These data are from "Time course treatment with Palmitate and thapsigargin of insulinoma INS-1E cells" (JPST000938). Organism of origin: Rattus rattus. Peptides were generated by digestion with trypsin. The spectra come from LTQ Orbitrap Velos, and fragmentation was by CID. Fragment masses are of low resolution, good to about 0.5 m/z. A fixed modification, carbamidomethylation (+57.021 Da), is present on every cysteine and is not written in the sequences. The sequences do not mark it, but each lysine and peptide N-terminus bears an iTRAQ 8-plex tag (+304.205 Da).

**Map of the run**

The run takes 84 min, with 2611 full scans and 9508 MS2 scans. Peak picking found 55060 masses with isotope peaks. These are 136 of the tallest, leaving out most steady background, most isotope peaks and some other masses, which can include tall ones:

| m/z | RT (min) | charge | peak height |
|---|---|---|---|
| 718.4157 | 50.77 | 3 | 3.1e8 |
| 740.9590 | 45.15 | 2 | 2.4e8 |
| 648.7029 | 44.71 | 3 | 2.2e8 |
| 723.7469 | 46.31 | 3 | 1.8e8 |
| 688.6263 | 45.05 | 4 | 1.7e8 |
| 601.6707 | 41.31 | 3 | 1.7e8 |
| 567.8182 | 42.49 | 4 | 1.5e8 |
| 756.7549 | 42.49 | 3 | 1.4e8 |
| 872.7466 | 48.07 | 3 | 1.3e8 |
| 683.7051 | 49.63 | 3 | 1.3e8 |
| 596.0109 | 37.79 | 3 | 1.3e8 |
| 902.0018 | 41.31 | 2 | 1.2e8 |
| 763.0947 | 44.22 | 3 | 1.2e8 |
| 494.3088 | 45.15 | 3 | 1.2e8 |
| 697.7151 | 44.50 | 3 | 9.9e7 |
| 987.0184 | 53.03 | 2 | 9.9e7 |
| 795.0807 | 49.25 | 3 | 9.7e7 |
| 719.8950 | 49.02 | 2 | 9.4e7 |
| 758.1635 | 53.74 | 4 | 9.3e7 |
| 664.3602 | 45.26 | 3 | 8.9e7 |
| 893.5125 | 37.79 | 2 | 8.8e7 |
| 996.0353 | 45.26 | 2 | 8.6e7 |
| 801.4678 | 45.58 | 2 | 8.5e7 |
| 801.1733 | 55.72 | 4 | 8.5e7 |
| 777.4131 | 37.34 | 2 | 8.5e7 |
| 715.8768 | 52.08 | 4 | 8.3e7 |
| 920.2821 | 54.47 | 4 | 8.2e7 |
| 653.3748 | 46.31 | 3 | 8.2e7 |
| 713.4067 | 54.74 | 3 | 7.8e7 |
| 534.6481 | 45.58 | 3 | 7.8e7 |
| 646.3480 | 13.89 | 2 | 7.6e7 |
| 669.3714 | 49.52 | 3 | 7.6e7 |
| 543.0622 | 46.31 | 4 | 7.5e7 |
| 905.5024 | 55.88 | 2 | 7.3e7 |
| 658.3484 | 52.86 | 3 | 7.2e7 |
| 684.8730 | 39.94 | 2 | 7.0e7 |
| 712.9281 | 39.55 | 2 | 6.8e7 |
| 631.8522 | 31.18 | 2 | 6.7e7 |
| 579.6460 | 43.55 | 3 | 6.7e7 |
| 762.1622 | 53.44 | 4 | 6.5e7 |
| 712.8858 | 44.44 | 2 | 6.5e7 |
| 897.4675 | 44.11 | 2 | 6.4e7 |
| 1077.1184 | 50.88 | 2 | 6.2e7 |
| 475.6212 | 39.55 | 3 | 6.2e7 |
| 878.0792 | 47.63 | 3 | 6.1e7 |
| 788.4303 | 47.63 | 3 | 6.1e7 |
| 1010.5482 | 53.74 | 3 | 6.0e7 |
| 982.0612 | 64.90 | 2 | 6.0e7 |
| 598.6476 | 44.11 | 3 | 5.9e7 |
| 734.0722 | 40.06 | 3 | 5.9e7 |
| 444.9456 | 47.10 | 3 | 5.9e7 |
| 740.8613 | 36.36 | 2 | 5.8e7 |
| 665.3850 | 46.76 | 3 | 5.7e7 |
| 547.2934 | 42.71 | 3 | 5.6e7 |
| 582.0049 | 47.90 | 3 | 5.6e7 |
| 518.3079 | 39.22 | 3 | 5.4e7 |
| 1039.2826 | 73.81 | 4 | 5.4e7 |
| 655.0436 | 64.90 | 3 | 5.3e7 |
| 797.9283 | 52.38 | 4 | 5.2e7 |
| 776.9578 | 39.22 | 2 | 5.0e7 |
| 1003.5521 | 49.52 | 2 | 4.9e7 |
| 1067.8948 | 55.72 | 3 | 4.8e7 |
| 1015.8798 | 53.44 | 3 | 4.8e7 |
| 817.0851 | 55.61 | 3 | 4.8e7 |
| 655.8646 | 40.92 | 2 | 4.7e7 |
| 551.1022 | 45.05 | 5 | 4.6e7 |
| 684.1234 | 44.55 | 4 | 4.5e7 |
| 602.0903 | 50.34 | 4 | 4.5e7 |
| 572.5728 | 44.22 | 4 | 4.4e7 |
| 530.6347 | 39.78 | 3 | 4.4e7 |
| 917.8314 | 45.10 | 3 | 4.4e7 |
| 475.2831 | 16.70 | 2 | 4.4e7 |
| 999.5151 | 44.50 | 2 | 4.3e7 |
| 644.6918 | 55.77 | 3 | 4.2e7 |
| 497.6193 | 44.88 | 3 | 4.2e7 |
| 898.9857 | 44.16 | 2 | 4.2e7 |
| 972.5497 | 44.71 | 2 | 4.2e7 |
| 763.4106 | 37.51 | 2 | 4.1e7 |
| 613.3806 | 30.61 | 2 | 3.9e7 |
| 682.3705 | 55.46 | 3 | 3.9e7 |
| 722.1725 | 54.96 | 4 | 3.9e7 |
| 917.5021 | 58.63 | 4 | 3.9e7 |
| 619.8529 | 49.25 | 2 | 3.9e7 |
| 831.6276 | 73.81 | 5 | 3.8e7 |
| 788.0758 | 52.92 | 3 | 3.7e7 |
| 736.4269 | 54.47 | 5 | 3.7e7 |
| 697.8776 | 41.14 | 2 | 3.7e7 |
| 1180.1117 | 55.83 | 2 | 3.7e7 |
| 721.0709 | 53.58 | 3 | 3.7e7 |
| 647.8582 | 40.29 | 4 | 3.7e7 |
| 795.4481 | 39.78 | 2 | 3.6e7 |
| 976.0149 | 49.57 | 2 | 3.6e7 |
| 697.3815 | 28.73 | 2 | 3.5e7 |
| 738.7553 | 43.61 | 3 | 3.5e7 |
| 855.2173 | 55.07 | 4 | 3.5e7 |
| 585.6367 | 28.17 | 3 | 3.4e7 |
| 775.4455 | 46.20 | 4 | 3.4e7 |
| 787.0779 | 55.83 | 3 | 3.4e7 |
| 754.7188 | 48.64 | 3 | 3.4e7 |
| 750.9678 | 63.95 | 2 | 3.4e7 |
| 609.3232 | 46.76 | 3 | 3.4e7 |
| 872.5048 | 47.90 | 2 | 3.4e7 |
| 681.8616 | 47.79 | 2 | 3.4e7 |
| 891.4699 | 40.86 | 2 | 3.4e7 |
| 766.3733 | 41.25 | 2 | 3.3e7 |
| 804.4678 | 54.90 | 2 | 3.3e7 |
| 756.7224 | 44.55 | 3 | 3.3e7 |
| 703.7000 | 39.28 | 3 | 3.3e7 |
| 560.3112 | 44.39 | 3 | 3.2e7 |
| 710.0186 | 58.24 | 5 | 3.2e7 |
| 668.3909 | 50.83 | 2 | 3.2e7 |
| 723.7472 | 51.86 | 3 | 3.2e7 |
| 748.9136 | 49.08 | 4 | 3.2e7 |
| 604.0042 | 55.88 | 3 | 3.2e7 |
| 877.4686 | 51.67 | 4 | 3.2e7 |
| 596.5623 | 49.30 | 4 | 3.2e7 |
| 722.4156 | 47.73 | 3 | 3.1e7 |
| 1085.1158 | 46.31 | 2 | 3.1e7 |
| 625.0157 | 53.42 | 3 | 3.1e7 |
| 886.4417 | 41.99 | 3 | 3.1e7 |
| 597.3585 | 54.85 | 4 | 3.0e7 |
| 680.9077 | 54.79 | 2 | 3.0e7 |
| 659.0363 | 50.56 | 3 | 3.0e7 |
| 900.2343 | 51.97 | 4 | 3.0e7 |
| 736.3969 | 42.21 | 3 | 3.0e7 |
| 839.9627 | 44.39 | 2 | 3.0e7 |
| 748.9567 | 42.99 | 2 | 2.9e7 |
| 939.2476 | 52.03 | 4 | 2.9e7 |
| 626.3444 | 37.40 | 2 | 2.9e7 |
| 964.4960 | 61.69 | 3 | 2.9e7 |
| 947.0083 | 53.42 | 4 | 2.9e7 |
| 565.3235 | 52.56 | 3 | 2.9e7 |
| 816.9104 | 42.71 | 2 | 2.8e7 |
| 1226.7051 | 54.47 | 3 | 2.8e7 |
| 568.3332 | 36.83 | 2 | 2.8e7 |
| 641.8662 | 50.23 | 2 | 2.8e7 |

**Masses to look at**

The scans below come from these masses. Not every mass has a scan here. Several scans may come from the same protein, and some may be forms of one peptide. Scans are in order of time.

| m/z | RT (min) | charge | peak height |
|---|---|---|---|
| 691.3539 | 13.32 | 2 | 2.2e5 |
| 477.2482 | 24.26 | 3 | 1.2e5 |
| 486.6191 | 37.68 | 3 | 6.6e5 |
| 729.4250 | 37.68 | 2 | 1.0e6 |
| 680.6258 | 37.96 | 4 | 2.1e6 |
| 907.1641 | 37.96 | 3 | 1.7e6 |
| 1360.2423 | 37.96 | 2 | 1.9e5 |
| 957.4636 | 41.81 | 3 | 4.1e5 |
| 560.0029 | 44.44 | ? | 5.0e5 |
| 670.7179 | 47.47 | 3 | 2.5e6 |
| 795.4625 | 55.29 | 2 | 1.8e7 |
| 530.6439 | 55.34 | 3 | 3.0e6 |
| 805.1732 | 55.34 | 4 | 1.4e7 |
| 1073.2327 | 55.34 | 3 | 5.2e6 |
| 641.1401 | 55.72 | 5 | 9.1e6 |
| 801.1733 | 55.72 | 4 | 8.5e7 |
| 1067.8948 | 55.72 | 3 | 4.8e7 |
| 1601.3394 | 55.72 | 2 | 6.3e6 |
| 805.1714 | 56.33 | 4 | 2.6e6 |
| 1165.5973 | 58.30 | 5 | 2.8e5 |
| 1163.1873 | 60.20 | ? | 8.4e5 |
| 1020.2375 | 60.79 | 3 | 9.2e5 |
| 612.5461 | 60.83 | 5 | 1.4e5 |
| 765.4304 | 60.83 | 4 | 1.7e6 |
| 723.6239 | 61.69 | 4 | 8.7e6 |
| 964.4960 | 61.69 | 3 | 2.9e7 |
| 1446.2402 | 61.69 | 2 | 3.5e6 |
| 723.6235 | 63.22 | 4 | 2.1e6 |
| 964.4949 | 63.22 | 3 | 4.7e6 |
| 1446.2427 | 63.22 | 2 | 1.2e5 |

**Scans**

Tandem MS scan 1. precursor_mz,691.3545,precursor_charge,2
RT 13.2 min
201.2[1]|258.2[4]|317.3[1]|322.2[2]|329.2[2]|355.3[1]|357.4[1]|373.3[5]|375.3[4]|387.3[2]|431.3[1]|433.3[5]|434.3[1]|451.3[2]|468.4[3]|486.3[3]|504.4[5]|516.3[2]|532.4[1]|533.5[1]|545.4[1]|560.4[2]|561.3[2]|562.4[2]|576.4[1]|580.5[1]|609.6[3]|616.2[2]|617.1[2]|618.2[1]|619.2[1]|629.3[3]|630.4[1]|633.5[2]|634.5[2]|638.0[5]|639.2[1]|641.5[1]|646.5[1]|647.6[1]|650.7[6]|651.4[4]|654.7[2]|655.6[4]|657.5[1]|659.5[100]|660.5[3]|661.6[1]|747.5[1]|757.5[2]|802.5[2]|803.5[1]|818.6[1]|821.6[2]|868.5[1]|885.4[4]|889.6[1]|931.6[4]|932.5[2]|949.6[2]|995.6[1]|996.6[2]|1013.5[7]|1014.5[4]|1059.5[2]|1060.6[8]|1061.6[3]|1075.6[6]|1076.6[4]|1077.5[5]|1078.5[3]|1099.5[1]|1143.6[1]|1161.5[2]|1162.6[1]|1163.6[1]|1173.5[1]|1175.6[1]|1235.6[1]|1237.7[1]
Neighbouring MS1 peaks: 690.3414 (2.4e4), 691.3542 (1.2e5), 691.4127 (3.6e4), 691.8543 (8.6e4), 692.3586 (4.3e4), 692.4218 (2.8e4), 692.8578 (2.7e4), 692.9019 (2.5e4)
First choice: QQQLEEM(+15.99)R 90%
Matched peaks: 931.6 b(5), 949.6 y(7), 1060.6 b(6), 1061.6 b(6) iso1

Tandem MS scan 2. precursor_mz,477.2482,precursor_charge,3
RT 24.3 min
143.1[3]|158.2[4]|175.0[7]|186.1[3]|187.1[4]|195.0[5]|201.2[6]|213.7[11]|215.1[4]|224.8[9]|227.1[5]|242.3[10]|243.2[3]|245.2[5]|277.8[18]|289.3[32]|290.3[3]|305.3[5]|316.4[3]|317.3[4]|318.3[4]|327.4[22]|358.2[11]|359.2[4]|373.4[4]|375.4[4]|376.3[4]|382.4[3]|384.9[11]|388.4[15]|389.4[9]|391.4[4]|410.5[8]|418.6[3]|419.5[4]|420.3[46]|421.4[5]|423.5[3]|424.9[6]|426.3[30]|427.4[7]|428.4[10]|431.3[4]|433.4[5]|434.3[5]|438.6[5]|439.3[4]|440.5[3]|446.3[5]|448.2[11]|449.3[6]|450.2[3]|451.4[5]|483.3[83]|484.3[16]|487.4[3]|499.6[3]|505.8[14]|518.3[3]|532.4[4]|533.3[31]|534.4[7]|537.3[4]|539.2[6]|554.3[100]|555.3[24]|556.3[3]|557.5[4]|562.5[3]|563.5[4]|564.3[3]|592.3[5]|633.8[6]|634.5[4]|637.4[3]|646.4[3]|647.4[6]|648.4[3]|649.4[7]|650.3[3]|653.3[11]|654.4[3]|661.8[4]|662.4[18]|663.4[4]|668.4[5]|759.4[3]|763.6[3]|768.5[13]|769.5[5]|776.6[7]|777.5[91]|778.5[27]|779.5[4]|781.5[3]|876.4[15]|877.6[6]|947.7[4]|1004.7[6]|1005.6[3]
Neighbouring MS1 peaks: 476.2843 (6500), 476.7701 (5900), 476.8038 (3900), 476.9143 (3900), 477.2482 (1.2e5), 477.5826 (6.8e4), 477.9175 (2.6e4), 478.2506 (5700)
First choice: DLEDVAGHGGR 99%
Matched peaks: 213.7 y(4)(2+), 242.3 y(5)(2+), 277.8 y(6)(2+), 289.3 y(3), 327.4 y(7)(2+), 384.9 y(8)(2+), 420.3 b(1), 421.4 b(1) iso1, 426.3 y(4), 427.4 y(4) iso1, 483.3 y(5), 484.3 y(5) iso1, 505.8 y(10)(2+), 533.3 b(2), 534.4 b(2) iso1, 554.3 y(6), 555.3 y(6) iso1, 634.5 a(3), 653.3 y(7), 654.4 y(7) iso1, 662.4 b(3), 663.4 b(3) iso1, 759.4 b(4)-H2O, 768.5 y(8), 769.5 y(8) iso1, 777.5 b(4), 778.5 b(4) iso1, 876.4 b(5), 877.6 b(5) iso1, 1004.7 b(7), 1005.6 b(7) iso1

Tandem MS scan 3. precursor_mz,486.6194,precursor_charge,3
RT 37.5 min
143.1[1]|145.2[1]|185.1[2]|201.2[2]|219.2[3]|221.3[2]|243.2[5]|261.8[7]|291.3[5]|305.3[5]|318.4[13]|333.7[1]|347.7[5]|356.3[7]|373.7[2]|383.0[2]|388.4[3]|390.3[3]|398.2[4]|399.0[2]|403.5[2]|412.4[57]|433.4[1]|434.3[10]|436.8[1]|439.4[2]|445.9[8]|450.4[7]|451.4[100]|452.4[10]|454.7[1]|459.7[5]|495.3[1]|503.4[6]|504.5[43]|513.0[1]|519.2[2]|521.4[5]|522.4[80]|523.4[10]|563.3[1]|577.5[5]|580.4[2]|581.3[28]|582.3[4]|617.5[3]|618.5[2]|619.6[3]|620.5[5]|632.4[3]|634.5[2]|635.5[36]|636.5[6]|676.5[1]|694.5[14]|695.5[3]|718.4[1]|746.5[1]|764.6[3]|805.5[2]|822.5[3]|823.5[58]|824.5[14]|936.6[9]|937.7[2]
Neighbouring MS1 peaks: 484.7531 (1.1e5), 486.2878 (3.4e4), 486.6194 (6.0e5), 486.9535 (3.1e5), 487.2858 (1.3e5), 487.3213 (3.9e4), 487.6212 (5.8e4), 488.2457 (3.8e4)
First choice: EM(+15.99)LELAK 99%
Matched peaks: 261.8 y(2)(2+), 318.4 y(3)(2+), 412.4 b(4)(2+), 434.3 b(1), 439.4 y(5)(2+), 451.4 y(1), 452.4 y(1) iso1, 504.5 b(6)(2+) or y(2)-H2O, 522.4 y(2), 523.4 y(2) iso1, 581.3 b(2), 582.3 b(2) iso1, 617.5 y(3)-H2O, 635.5 y(3), 636.5 y(3) iso1, 694.5 b(3), 695.5 b(3) iso1, 764.6 y(4), 823.5 b(4), 824.5 b(4) iso1, 936.6 b(5), 937.7 b(5) iso1

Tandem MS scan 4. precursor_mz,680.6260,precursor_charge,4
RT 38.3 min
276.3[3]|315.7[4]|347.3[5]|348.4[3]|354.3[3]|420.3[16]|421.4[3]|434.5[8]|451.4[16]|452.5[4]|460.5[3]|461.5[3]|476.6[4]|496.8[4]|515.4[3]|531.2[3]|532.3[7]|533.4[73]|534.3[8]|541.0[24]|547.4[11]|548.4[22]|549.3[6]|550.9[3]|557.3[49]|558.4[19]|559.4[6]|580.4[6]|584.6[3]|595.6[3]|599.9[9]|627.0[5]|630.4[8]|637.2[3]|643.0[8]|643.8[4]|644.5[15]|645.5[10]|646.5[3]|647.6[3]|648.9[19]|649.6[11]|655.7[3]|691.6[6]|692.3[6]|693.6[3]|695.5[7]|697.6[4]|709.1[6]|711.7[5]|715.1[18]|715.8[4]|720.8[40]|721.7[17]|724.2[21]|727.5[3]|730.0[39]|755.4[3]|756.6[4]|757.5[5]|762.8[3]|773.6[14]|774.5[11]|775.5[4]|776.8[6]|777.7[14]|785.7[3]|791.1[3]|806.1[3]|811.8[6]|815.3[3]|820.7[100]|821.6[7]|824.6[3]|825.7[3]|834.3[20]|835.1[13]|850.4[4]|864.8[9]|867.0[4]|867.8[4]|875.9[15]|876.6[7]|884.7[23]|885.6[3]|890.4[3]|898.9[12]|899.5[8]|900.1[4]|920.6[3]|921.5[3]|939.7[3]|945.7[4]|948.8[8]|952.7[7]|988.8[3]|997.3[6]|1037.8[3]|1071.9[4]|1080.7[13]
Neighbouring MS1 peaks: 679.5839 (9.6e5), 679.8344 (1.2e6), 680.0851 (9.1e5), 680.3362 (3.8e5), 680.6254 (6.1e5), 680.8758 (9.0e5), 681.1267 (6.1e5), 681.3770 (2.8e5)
First choice: EVPPPQQPLRPPSPAEDEK 99%
Matched peaks: 451.4 y(1), 452.5 y(1) iso1, 533.4 b(2), 534.3 b(2) iso1, 547.4 y(12)(3+), 580.4 y(2), 630.4 b(3), 695.5 y(3), 724.2 b(10)(2+), 727.5 b(4), 730.0 y(17)(3+), 820.7 y(12)(2+), 864.8 b(13)(2+), 884.7 y(13)(2+), 948.8 y(14)(2+) or b(15)(2+), 952.7 b(6), 1080.7 b(7)

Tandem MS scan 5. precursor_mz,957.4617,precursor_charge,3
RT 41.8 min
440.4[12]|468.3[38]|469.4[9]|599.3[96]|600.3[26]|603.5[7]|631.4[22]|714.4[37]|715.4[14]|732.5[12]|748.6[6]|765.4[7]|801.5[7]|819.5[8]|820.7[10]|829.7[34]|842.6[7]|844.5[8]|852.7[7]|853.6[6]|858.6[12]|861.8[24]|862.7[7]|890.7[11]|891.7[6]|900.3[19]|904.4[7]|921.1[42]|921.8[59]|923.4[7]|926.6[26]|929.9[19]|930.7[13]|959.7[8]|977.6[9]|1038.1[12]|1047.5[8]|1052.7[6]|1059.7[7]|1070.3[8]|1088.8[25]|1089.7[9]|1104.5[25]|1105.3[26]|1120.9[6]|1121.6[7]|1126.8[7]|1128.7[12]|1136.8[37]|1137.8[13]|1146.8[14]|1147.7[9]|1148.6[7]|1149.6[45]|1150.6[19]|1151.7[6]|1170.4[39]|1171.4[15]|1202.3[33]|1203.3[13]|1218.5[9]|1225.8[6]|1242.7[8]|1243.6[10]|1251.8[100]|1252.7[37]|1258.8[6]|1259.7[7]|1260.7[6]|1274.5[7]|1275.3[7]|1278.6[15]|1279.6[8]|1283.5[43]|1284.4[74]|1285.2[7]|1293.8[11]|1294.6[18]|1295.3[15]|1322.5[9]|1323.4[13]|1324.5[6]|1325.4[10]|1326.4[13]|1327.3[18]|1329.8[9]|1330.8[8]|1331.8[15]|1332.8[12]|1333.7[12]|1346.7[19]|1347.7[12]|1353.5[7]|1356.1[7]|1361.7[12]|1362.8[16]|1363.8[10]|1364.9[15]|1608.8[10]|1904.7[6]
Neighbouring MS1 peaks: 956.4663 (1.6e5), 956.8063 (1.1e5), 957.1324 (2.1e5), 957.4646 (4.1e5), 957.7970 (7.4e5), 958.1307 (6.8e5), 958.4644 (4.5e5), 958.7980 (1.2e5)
First choice: YYTSASGDEM(+15.99)VSLKDYCTR 99%
Matched peaks: 440.4 a(1), 468.3 b(1), 469.4 b(1) iso1, 599.3 y(4), 600.3 y(4) iso1, 603.5 a(2), 631.4 b(2), 714.4 y(5), 715.4 y(5) iso1, 732.5 b(3), 801.5 b(4)-H2O, 819.5 b(4), 861.8 y(11)(2+), 890.7 b(5), 891.7 b(5) iso1, 977.6 b(6), 1121.6 a(8), 1128.7 y(6)-H2O, 1136.8 b(15)(2+), 1146.8 y(6), 1147.7 y(6) iso1, 1149.6 b(8), 1150.6 b(8) iso1, 1202.3 y(18)(2+), 1218.5 b(16)(2+), 1242.7 y(7)-NH3, 1259.7 y(7), 1278.6 b(9), 1279.6 b(9) iso1, 1346.7 y(8), 1347.7 y(8) iso1

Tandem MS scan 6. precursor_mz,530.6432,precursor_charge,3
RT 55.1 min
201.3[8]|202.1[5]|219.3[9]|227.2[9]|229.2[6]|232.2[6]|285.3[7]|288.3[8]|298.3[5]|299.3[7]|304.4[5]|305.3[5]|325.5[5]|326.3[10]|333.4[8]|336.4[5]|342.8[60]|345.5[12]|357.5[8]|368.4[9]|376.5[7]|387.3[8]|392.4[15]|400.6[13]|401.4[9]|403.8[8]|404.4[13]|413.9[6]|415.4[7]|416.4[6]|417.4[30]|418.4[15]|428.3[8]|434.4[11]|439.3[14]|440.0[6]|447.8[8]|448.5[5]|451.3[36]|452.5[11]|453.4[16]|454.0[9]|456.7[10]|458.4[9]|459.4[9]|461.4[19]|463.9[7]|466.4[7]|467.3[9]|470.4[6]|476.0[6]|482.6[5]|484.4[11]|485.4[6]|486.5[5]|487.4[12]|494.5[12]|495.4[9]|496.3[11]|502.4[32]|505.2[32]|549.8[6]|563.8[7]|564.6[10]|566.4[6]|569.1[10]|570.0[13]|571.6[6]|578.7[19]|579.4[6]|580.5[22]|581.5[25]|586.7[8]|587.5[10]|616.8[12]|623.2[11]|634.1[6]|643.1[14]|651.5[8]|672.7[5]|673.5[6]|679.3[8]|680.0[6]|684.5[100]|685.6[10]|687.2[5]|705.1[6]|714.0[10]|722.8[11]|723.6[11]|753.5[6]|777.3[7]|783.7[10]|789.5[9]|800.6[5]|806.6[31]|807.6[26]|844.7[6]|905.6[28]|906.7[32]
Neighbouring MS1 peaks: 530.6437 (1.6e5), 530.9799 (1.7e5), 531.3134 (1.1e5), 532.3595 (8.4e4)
First choice: LYPEVPEILGR 99%
Matched peaks: 232.2 y(2), 342.8 y(6)(2+), 392.4 y(7)(2+), 454.0 b(5)(2+), 458.4 y(4), 502.4 b(6)(2+), 505.2 y(9)(2+), 581.5 b(2), 587.5 y(5), 680.0 b(9)(2+), 684.5 y(6), 685.6 y(6) iso1, 789.5 b(4)-H2O, 906.7 b(5)

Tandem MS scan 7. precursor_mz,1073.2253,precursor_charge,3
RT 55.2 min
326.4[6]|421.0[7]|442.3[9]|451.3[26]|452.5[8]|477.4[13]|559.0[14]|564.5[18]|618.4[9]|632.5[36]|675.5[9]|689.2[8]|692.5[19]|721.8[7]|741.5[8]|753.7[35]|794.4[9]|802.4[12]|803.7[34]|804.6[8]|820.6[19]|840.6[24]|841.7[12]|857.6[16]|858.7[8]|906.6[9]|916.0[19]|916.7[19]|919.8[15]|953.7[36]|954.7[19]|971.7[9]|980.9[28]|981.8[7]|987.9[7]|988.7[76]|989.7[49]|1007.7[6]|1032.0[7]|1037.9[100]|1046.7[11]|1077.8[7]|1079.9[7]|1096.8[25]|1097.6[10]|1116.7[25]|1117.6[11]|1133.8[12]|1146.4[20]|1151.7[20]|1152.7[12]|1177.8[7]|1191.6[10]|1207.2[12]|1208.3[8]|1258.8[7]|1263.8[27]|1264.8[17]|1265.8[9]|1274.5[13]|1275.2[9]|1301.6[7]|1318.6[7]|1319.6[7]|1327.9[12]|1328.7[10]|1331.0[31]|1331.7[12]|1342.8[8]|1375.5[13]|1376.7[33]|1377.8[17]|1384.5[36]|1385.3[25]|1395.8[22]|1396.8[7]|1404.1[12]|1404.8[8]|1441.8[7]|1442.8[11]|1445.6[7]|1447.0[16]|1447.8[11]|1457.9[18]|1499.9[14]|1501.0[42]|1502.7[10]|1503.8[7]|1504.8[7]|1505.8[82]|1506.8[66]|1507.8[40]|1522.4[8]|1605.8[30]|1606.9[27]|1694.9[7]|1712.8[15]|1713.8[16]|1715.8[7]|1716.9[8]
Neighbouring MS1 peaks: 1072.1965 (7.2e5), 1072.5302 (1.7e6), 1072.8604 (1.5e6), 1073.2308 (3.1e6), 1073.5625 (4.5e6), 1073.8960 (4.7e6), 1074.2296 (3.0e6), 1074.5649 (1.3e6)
First choice: not identified

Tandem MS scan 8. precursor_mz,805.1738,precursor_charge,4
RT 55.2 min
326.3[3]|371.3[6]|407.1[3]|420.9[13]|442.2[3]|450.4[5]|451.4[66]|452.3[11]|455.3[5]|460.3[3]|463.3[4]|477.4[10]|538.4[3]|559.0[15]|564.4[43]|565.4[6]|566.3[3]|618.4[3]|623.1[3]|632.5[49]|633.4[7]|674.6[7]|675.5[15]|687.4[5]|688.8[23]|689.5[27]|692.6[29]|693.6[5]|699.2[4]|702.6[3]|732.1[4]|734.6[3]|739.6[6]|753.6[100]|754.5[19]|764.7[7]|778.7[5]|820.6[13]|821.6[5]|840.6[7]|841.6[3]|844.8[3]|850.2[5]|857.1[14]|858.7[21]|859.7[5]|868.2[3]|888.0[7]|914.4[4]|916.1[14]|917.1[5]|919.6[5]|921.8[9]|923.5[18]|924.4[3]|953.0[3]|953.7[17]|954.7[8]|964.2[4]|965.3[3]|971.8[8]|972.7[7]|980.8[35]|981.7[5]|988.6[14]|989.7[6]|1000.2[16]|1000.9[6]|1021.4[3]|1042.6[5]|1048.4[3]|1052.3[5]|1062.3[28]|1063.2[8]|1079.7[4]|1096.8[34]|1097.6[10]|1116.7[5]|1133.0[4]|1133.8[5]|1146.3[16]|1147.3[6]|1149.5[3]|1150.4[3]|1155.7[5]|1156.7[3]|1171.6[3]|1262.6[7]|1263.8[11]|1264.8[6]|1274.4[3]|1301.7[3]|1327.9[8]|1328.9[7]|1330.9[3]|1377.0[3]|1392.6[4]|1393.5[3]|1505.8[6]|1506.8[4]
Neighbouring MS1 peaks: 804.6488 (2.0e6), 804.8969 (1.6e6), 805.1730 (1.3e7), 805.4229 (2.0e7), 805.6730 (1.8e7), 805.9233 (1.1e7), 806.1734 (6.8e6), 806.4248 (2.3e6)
First choice: HGLEVIYM(+15.99)IEP(+15.99)IDEYCVQQLK 40%
Matched peaks: 371.3 b(4)(2+), 420.9 b(5)(2+), 451.4 y(1), 452.3 y(1) iso1, 477.4 b(6)(2+), 559.0 b(7)(2+), 564.4 y(2), 565.4 y(2) iso1, 632.5 b(8)(2+), 674.6 y(3)-H2O, 675.5 y(3)-NH3, 688.8 b(9)(2+), 692.6 y(3), 693.6 y(3) iso1, 753.6 b(10)(2+), 820.6 y(4), 821.6 y(4) iso1, 840.6 b(5), 841.6 b(5) iso1, 857.1 y(11)(2+), 919.6 y(5), 921.8 y(12)(2+), 953.7 b(6), 954.7 b(6) iso1, 988.6 b(14)(2+), 1079.7 y(6), 1116.7 b(7), 1263.8 b(8) or b(18)(2+), 1327.9 b(19)(2+), 1377.0 b(9), 1505.8 b(10), 1506.8 b(10) iso1

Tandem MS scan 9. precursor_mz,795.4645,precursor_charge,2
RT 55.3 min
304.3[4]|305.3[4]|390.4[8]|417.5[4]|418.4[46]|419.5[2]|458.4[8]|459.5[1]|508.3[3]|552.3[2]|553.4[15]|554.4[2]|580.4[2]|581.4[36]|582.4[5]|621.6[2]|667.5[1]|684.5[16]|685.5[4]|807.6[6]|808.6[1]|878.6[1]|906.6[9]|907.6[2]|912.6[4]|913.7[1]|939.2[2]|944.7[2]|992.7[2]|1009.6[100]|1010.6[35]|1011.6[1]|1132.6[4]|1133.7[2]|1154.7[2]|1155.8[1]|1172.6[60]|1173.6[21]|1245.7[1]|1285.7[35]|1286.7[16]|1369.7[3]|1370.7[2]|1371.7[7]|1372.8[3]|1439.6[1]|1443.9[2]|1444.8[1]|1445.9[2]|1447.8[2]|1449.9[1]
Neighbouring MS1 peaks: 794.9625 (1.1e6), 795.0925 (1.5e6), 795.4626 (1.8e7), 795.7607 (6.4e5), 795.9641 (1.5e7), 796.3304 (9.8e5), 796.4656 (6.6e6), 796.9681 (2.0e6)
The same neutral mass as scan 6, in a different charge state and at about the same time. Shared peaks include that scan's b(2), b(5), y(4) and y(6).
First choice: LYPEVPEILGR 99%
Matched peaks: 390.4 a(1), 418.4 b(1), 419.5 b(1) iso1, 458.4 y(4), 459.5 y(4) iso1, 553.4 a(2), 581.4 b(2), 582.4 b(2) iso1, 684.5 y(6), 685.5 y(6) iso1, 807.6 b(4), 808.6 b(4) iso1, 906.6 b(5), 907.6 b(5) iso1, 912.6 y(8), 913.7 y(8) iso1, 1009.6 y(9), 1010.6 y(9) iso1, 1132.6 b(7), 1133.7 b(7) iso1, 1154.7 y(10)-H2O, 1172.6 y(10), 1173.6 y(10) iso1, 1245.7 b(8)

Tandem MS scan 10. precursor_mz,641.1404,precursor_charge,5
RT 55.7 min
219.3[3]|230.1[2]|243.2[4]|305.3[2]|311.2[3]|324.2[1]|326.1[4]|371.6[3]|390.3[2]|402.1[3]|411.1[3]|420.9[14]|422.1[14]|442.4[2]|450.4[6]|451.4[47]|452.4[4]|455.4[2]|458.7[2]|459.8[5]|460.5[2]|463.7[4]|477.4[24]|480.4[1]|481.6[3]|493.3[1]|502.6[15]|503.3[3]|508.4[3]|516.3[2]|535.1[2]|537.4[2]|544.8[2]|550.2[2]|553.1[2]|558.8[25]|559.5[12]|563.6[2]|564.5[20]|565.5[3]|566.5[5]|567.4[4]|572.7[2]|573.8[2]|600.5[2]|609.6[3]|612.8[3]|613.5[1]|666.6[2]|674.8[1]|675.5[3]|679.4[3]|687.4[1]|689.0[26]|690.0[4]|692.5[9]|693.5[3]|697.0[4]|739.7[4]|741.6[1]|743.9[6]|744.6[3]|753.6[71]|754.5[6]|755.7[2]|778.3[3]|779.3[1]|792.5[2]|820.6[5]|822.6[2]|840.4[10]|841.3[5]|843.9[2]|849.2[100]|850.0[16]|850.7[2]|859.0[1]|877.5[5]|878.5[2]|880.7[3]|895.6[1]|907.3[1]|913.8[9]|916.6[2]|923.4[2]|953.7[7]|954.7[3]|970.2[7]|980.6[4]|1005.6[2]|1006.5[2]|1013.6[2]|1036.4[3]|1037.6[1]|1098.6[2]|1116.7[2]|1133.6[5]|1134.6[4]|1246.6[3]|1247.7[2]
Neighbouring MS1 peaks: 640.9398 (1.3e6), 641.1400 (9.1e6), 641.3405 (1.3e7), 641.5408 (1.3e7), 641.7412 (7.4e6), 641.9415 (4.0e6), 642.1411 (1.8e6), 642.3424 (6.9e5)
First choice: HGLEVIYM(+15.99)IEPIDEYCVQQLK 99%
Matched peaks: 420.9 b(5)(2+), 442.4 b(1), 451.4 y(1), 452.4 y(1) iso1, 477.4 b(6)(2+), 558.8 b(7)(2+), 564.5 y(2), 565.5 y(2) iso1, 675.5 y(3)-NH3, 689.0 b(9)(2+), 692.5 y(3), 693.5 y(3) iso1, 753.6 b(10)(2+), 820.6 y(4), 849.2 y(11)(2+), 913.8 y(12)(2+), 953.7 b(6), 954.7 b(6) iso1, 970.2 y(13)(2+), 980.6 b(14)(2+)

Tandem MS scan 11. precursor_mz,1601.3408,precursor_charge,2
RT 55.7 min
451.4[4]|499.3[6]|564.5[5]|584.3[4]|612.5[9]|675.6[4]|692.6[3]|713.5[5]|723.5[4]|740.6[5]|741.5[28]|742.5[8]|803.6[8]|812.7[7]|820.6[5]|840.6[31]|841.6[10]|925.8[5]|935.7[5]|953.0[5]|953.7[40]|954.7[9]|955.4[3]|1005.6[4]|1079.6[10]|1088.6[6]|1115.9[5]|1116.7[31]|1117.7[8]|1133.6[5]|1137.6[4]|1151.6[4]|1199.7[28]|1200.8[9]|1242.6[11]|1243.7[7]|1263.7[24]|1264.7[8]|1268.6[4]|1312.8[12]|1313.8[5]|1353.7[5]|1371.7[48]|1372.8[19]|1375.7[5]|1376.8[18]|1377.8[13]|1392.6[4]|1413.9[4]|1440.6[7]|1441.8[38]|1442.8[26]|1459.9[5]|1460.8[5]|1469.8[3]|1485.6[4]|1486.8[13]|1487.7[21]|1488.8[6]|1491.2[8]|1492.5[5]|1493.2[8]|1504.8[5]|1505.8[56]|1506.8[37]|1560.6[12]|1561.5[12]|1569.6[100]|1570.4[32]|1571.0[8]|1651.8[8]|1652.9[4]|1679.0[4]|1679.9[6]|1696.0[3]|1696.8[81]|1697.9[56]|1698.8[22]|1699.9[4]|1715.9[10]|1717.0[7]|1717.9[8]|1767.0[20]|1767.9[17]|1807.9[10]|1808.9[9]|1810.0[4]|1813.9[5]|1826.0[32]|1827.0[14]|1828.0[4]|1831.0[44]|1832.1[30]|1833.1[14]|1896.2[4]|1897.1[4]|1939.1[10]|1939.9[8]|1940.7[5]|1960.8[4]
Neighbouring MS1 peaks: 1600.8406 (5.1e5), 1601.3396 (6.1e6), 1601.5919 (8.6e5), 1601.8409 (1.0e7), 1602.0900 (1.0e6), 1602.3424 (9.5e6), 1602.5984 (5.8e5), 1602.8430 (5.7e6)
The same neutral mass as scan 10, at another charge and at about the same time. The peaks in common include scan 10's b(6), y(1), y(2), y(3) and y(4).
First choice: HGLEVIYM(+15.99)IEPIDEYCVQQLK 99%
Matched peaks: 451.4 y(1), 499.3 b(2), 564.5 y(2), 612.5 b(3), 692.6 y(3), 713.5 a(4), 723.5 b(4)-H2O, 741.5 b(4), 742.5 b(4) iso1, 820.6 y(4), 840.6 b(5), 841.6 b(5) iso1, 935.7 b(6)-H2O, 953.7 b(6), 954.7 b(6) iso1, 1079.6 y(6), 1088.6 a(7), 1116.7 b(7), 1117.7 b(7) iso1, 1242.6 y(7), 1243.7 y(7) iso1, 1263.7 b(8), 1264.7 b(8) iso1, 1353.7 y(8)-H2O, 1371.7 y(8), 1372.8 y(8) iso1, 1376.8 b(9), 1377.8 b(9) iso1, 1469.8 y(9)-NH3, 1486.8 y(9), 1487.7 b(10)-H2O, 1488.8 b(10)-H2O iso1, 1505.8 b(10), 1506.8 b(10) iso1, 1679.0 y(11)-H2O, 1679.9 y(11)-NH3, 1696.8 y(11), 1697.9 y(11) iso1, 1715.9 b(12), 1717.0 b(12) iso1, 1807.9 y(12)-H2O, 1808.9 y(12)-H2O iso1, 1826.0 y(12), 1827.0 y(12) iso1, 1831.0 b(13), 1832.1 b(13) iso1, 1939.1 y(13)

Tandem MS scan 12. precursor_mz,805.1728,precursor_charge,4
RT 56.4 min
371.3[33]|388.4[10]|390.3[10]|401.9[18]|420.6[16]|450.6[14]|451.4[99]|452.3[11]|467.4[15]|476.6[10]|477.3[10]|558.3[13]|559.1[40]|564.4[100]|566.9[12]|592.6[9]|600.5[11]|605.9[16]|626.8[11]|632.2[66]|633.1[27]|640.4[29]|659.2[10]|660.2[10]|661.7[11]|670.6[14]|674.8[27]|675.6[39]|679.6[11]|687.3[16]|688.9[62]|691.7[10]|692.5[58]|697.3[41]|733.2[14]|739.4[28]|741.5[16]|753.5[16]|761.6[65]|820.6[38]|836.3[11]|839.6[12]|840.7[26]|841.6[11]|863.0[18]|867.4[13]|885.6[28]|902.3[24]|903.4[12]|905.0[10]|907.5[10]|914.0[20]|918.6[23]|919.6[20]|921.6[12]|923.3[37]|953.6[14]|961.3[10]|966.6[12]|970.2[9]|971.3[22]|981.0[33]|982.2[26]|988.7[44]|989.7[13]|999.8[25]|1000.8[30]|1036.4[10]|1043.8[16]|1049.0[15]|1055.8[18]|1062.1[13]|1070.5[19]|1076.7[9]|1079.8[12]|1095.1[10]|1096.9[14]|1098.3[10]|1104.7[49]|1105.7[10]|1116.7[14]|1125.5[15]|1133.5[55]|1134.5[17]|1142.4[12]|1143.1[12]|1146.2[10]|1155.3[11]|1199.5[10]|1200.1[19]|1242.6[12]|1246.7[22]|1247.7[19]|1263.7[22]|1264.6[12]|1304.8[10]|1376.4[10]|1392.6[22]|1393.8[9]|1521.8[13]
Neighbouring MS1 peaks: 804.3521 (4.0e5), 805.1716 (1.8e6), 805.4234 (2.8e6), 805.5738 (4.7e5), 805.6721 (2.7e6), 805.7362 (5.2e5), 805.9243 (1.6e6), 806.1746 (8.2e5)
Against scan 11, the neutral mass is about 16.00 Da heavier. The peaks in common include that scan's b(6), b(7), y(1), y(2), y(3), y(4), y(6) and y(7). Shifted by that mass: that scan's b(10) to 1521.8.
First choice: HGLEVIYM(+31.99)IEPIDEYCVQQLK 90%
Matched peaks: 371.3 b(4)(2+), 451.4 y(1), 452.3 y(1) iso1, 477.3 b(6)(2+), 559.1 b(7)(2+), 564.4 y(2), 640.4 b(8)(2+), 692.5 y(3), 697.3 b(9)(2+), 741.5 b(4), 761.6 b(10)(2+), 820.6 y(4), 953.6 b(6), 970.2 y(13)(2+), 988.7 b(14)(2+), 1079.8 y(6), 1116.7 b(7), 1133.5 y(15)(2+), 1242.6 y(7), 1263.7 b(18)(2+), 1521.8 b(10)

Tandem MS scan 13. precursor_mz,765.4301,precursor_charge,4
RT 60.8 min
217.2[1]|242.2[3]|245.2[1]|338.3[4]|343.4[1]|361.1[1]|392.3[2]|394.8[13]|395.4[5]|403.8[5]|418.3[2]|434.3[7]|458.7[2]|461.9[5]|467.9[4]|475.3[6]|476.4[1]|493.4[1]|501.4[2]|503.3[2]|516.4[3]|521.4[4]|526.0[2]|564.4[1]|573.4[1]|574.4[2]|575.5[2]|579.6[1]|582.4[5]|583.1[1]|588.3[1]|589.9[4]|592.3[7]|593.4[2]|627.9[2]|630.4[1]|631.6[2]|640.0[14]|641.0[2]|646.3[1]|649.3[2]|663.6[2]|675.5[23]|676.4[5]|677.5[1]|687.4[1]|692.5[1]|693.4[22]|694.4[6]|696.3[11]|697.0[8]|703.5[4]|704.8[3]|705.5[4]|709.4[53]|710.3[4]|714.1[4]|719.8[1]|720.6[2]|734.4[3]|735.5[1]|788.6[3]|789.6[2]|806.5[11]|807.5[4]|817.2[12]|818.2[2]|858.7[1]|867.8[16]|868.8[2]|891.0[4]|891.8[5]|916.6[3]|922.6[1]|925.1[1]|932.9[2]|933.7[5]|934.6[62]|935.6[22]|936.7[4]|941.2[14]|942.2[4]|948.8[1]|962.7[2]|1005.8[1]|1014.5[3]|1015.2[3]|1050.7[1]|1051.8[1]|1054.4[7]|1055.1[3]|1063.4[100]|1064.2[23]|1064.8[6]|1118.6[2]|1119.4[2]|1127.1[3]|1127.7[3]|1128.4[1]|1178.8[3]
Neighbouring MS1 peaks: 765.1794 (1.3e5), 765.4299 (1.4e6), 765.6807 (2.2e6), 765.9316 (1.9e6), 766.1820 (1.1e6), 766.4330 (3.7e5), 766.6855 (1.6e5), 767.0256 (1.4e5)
First choice: ESATLQPFFTLQLDIQSDKIR 99%
Matched peaks: 434.3 b(1), 461.9 y(5)(2+), 521.4 b(2), 582.4 y(7)(2+), 592.3 b(3), 593.4 b(3) iso1, 640.0 y(8)(2+), 675.5 b(4)-H2O, 676.4 b(4)-H2O iso1, 693.4 b(4), 694.4 b(4) iso1, 696.3 y(9)(2+), 709.4 y(15)(3+), 714.1 b(10)(2+), 720.6 y(3), 806.5 b(5), 807.5 b(5) iso1, 817.2 y(11)(2+), 867.8 y(12)(2+), 916.6 b(6)-H2O, 934.6 b(6), 935.6 b(6) iso1, 941.2 y(13)(2+), 1063.4 y(15)(2+), 1127.1 y(16)(2+), 1178.8 b(8)

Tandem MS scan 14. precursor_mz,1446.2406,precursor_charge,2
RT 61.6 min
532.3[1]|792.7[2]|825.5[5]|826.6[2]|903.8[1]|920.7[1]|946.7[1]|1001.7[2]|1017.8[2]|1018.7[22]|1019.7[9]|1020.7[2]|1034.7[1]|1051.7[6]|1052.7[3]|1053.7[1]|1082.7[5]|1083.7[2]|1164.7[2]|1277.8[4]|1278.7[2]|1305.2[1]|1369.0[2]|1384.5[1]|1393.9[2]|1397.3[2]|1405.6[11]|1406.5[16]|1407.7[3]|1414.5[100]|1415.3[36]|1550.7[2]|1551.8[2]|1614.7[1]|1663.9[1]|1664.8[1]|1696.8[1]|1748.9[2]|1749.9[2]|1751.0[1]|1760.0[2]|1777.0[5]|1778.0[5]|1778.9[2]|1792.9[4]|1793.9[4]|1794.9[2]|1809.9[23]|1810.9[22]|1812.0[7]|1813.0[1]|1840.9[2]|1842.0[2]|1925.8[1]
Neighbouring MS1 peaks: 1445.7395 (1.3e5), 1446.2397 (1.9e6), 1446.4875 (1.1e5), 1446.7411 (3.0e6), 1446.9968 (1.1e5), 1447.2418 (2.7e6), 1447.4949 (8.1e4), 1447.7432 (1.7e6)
First choice: RVFIM(+15.99)DNCEELIPEYLNFIR 90%
Matched peaks: 825.5 y(6), 826.6 y(6) iso1, 1051.7 y(8), 1052.7 y(8) iso1, 1082.7 b(6), 1083.7 b(6) iso1, 1164.7 y(9), 1277.8 y(10), 1278.7 y(10) iso1, 1792.9 y(14)-NH3, 1793.9 y(14)-NH3 iso1, 1809.9 y(14), 1810.9 y(14) iso1

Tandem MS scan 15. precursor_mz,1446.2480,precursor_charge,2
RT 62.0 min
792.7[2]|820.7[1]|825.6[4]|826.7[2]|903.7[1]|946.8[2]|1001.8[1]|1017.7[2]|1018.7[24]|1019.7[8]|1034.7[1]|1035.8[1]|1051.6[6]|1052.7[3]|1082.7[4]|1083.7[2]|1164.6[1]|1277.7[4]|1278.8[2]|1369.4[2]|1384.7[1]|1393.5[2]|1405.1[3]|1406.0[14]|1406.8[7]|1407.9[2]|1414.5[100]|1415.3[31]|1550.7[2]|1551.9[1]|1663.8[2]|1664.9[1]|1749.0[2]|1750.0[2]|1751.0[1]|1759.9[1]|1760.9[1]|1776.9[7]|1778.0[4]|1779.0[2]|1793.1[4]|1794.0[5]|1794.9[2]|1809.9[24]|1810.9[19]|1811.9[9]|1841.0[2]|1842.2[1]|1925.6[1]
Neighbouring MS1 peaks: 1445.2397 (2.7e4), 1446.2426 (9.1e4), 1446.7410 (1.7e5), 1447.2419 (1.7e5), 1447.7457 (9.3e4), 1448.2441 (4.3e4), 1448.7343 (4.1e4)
Same precursor as scan 14 and at about the same time. Shared peaks include scan 14's b(6), y(6), y(8), y(10) and y(14).
First choice: RVFIM(+15.99)DNCEELIPEYLNFIR 90%
Matched peaks: 825.6 y(6), 826.7 y(6) iso1, 1051.6 y(8), 1052.7 y(8) iso1, 1082.7 b(6), 1083.7 b(6) iso1, 1277.7 y(10), 1278.8 y(10) iso1, 1809.9 y(14), 1810.9 y(14) iso1, 1841.0 b(12)

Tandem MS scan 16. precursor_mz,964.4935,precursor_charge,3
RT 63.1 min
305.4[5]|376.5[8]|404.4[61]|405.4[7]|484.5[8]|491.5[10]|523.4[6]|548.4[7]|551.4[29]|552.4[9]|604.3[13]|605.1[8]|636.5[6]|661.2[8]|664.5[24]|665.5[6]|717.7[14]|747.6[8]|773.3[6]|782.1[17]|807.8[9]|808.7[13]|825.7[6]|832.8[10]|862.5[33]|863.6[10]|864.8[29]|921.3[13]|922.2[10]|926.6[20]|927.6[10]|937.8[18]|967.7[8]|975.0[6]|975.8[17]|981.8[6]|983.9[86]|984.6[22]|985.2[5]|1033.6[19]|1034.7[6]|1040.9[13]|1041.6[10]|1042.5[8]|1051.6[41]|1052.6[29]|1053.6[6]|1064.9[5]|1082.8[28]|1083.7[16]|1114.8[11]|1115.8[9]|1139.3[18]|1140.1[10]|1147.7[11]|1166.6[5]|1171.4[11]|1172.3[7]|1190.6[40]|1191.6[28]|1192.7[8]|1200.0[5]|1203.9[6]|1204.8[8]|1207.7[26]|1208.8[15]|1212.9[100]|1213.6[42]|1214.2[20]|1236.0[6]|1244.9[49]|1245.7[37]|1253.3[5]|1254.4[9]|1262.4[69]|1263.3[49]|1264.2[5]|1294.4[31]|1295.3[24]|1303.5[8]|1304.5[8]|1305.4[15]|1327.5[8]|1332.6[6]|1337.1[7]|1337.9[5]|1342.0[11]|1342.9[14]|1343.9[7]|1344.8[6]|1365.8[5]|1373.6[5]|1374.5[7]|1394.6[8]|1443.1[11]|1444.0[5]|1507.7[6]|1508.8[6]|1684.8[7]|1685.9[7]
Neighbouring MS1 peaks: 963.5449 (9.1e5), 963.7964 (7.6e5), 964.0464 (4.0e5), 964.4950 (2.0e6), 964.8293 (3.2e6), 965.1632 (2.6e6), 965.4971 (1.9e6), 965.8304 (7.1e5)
First choice: VFIM(+15.99)DNCEELIPEYLNFIRGV 98%
Matched peaks: 404.4 b(1), 405.4 b(1) iso1, 491.5 y(8)(2+), 523.4 a(2), 551.4 b(2), 552.4 b(2) iso1, 604.3 y(10)(2+), 636.5 a(3), 661.2 y(11)(2+), 664.5 b(3), 665.5 b(3) iso1, 717.7 y(12)(2+), 782.1 y(13)(2+), 926.6 y(15)(2+) or b(5), 983.9 y(16)(2+), 1114.8 y(18)(2+), 1171.4 y(19)(2+), 1190.6 y(10)-NH3, 1191.6 y(10)-NH3 iso1, 1207.7 y(10), 1208.8 y(10) iso1, 1244.9 y(20)(2+), 1684.8 b(11), 1685.9 b(11) iso1

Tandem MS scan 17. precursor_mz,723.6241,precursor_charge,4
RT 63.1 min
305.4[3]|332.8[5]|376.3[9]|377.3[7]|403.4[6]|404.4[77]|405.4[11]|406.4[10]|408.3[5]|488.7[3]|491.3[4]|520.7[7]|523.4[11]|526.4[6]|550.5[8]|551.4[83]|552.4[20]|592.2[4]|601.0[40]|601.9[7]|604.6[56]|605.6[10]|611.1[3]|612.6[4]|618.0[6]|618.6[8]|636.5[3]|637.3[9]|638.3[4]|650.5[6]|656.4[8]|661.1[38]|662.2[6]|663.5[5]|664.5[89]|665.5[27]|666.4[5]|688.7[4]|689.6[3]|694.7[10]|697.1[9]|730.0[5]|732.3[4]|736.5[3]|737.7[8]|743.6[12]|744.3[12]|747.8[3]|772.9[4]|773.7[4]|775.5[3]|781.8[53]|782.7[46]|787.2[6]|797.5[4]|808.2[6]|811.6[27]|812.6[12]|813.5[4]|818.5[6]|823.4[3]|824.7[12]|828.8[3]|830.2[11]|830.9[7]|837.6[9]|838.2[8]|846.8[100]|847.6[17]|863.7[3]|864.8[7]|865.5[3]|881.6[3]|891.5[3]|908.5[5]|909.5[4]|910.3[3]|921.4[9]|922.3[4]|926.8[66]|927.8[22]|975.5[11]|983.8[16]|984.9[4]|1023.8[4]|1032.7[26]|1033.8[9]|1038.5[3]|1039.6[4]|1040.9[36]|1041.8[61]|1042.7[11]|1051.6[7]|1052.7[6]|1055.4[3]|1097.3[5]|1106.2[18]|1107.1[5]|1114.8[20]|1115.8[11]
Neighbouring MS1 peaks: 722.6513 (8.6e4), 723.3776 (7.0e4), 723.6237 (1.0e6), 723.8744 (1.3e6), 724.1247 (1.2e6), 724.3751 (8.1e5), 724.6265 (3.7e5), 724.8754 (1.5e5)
Same neutral mass as scan 16, in a different charge state and at about the same time. Recurring here: that scan's b(1), b(2), b(3), y(10)(2+), y(11)(2+), y(13)(2+), y(16)(2+) and y(18)(2+).
First choice: VFIM(+15.99)DNCEELIPEYLNFIRGV 95%
Matched peaks: 376.3 a(1), 404.4 b(1), 405.4 b(1) iso1, 523.4 a(2), 551.4 b(2), 552.4 b(2) iso1, 601.0 b(7)(2+), 604.6 y(10)(2+), 636.5 a(3), 661.1 y(11)(2+), 664.5 b(3), 665.5 b(3) iso1, 781.8 y(13)(2+), 811.6 b(4), 812.6 b(4) iso1, 837.6 y(14)-H2O(2+), 846.8 y(14)(2+), 891.5 b(12)(2+), 908.5 b(5)-H2O, 926.8 y(15)(2+), 983.8 y(16)(2+), 1040.9 y(17)(2+), 1114.8 y(18)(2+)

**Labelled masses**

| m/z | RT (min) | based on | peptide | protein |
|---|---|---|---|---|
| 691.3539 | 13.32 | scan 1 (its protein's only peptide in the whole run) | QQQLEEM(+15.99)R | Afdn (rests on one peptide) |
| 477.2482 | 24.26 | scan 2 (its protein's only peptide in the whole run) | DLEDVAGHGGR | Cd99 (rests on one peptide) |
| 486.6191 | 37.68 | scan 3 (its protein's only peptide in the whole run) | EM(+15.99)LELAK | Psmd14 (rests on one peptide) |
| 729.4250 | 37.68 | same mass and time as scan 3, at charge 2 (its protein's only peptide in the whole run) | EM(+15.99)LELAK | Psmd14 (rests on one peptide) |
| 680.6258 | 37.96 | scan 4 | EVPPPQQPLRPPSPAEDEK | Prkcsh |
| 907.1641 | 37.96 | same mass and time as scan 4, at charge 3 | EVPPPQQPLRPPSPAEDEK | Prkcsh |
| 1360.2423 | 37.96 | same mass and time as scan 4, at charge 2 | EVPPPQQPLRPPSPAEDEK | Prkcsh |
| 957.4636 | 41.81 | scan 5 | YYTSASGDEM(+15.99)VSLKDYCTR | Hsp90aa1 |
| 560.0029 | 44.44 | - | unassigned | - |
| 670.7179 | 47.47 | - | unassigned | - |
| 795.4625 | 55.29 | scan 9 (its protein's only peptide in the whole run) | LYPEVPEILGR | Mdp1 (rests on one peptide) |
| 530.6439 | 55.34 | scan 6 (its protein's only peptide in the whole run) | LYPEVPEILGR | Mdp1 (rests on one peptide) |
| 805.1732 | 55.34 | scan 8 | HGLEVIYM(+15.99)IEP(+15.99)IDEYCVQQLK (only a guess) | Hsp90aa1, if the peptide is right |
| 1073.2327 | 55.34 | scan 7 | unassigned | - |
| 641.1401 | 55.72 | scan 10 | HGLEVIYM(+15.99)IEPIDEYCVQQLK | Hsp90aa1 |
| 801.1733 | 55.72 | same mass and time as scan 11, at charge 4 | HGLEVIYM(+15.99)IEPIDEYCVQQLK | Hsp90aa1 |
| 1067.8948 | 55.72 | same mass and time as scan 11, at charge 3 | HGLEVIYM(+15.99)IEPIDEYCVQQLK | Hsp90aa1 |
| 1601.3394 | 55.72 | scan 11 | HGLEVIYM(+15.99)IEPIDEYCVQQLK | Hsp90aa1 |
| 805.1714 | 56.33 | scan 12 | HGLEVIYM(+31.99)IEPIDEYCVQQLK | Hsp90aa1 |
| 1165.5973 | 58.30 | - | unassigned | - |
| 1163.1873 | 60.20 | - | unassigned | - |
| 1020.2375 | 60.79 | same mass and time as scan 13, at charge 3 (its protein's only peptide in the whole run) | ESATLQPFFTLQLDIQSDKIR | Usp10 (rests on one peptide) |
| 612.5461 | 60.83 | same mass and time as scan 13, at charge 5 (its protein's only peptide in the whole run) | ESATLQPFFTLQLDIQSDKIR | Usp10 (rests on one peptide) |
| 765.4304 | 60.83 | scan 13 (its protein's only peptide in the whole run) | ESATLQPFFTLQLDIQSDKIR | Usp10 (rests on one peptide) |
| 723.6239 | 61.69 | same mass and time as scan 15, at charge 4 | RVFIM(+15.99)DNCEELIPEYLNFIR | Hsp90aa1 |
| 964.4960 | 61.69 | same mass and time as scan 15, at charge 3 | RVFIM(+15.99)DNCEELIPEYLNFIR | Hsp90aa1 |
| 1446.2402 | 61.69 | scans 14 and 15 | RVFIM(+15.99)DNCEELIPEYLNFIR | Hsp90aa1 |
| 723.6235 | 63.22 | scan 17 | VFIM(+15.99)DNCEELIPEYLNFIRGV | Hsp90aa1 |
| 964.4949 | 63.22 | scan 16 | VFIM(+15.99)DNCEELIPEYLNFIRGV | Hsp90aa1 |
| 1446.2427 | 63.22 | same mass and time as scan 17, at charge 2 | VFIM(+15.99)DNCEELIPEYLNFIRGV | Hsp90aa1 |

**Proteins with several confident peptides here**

- Scans 5, 10, 11, 12, 14, 15, 16 and 17: 4 peptides of Heat shock protein HSP 90-alpha (Hsp90aa1, P82995, Rattus norvegicus). These scans cover residues 368-389, 466-484 and 515-535 of its 733 residues. Scan 8 may belong here too.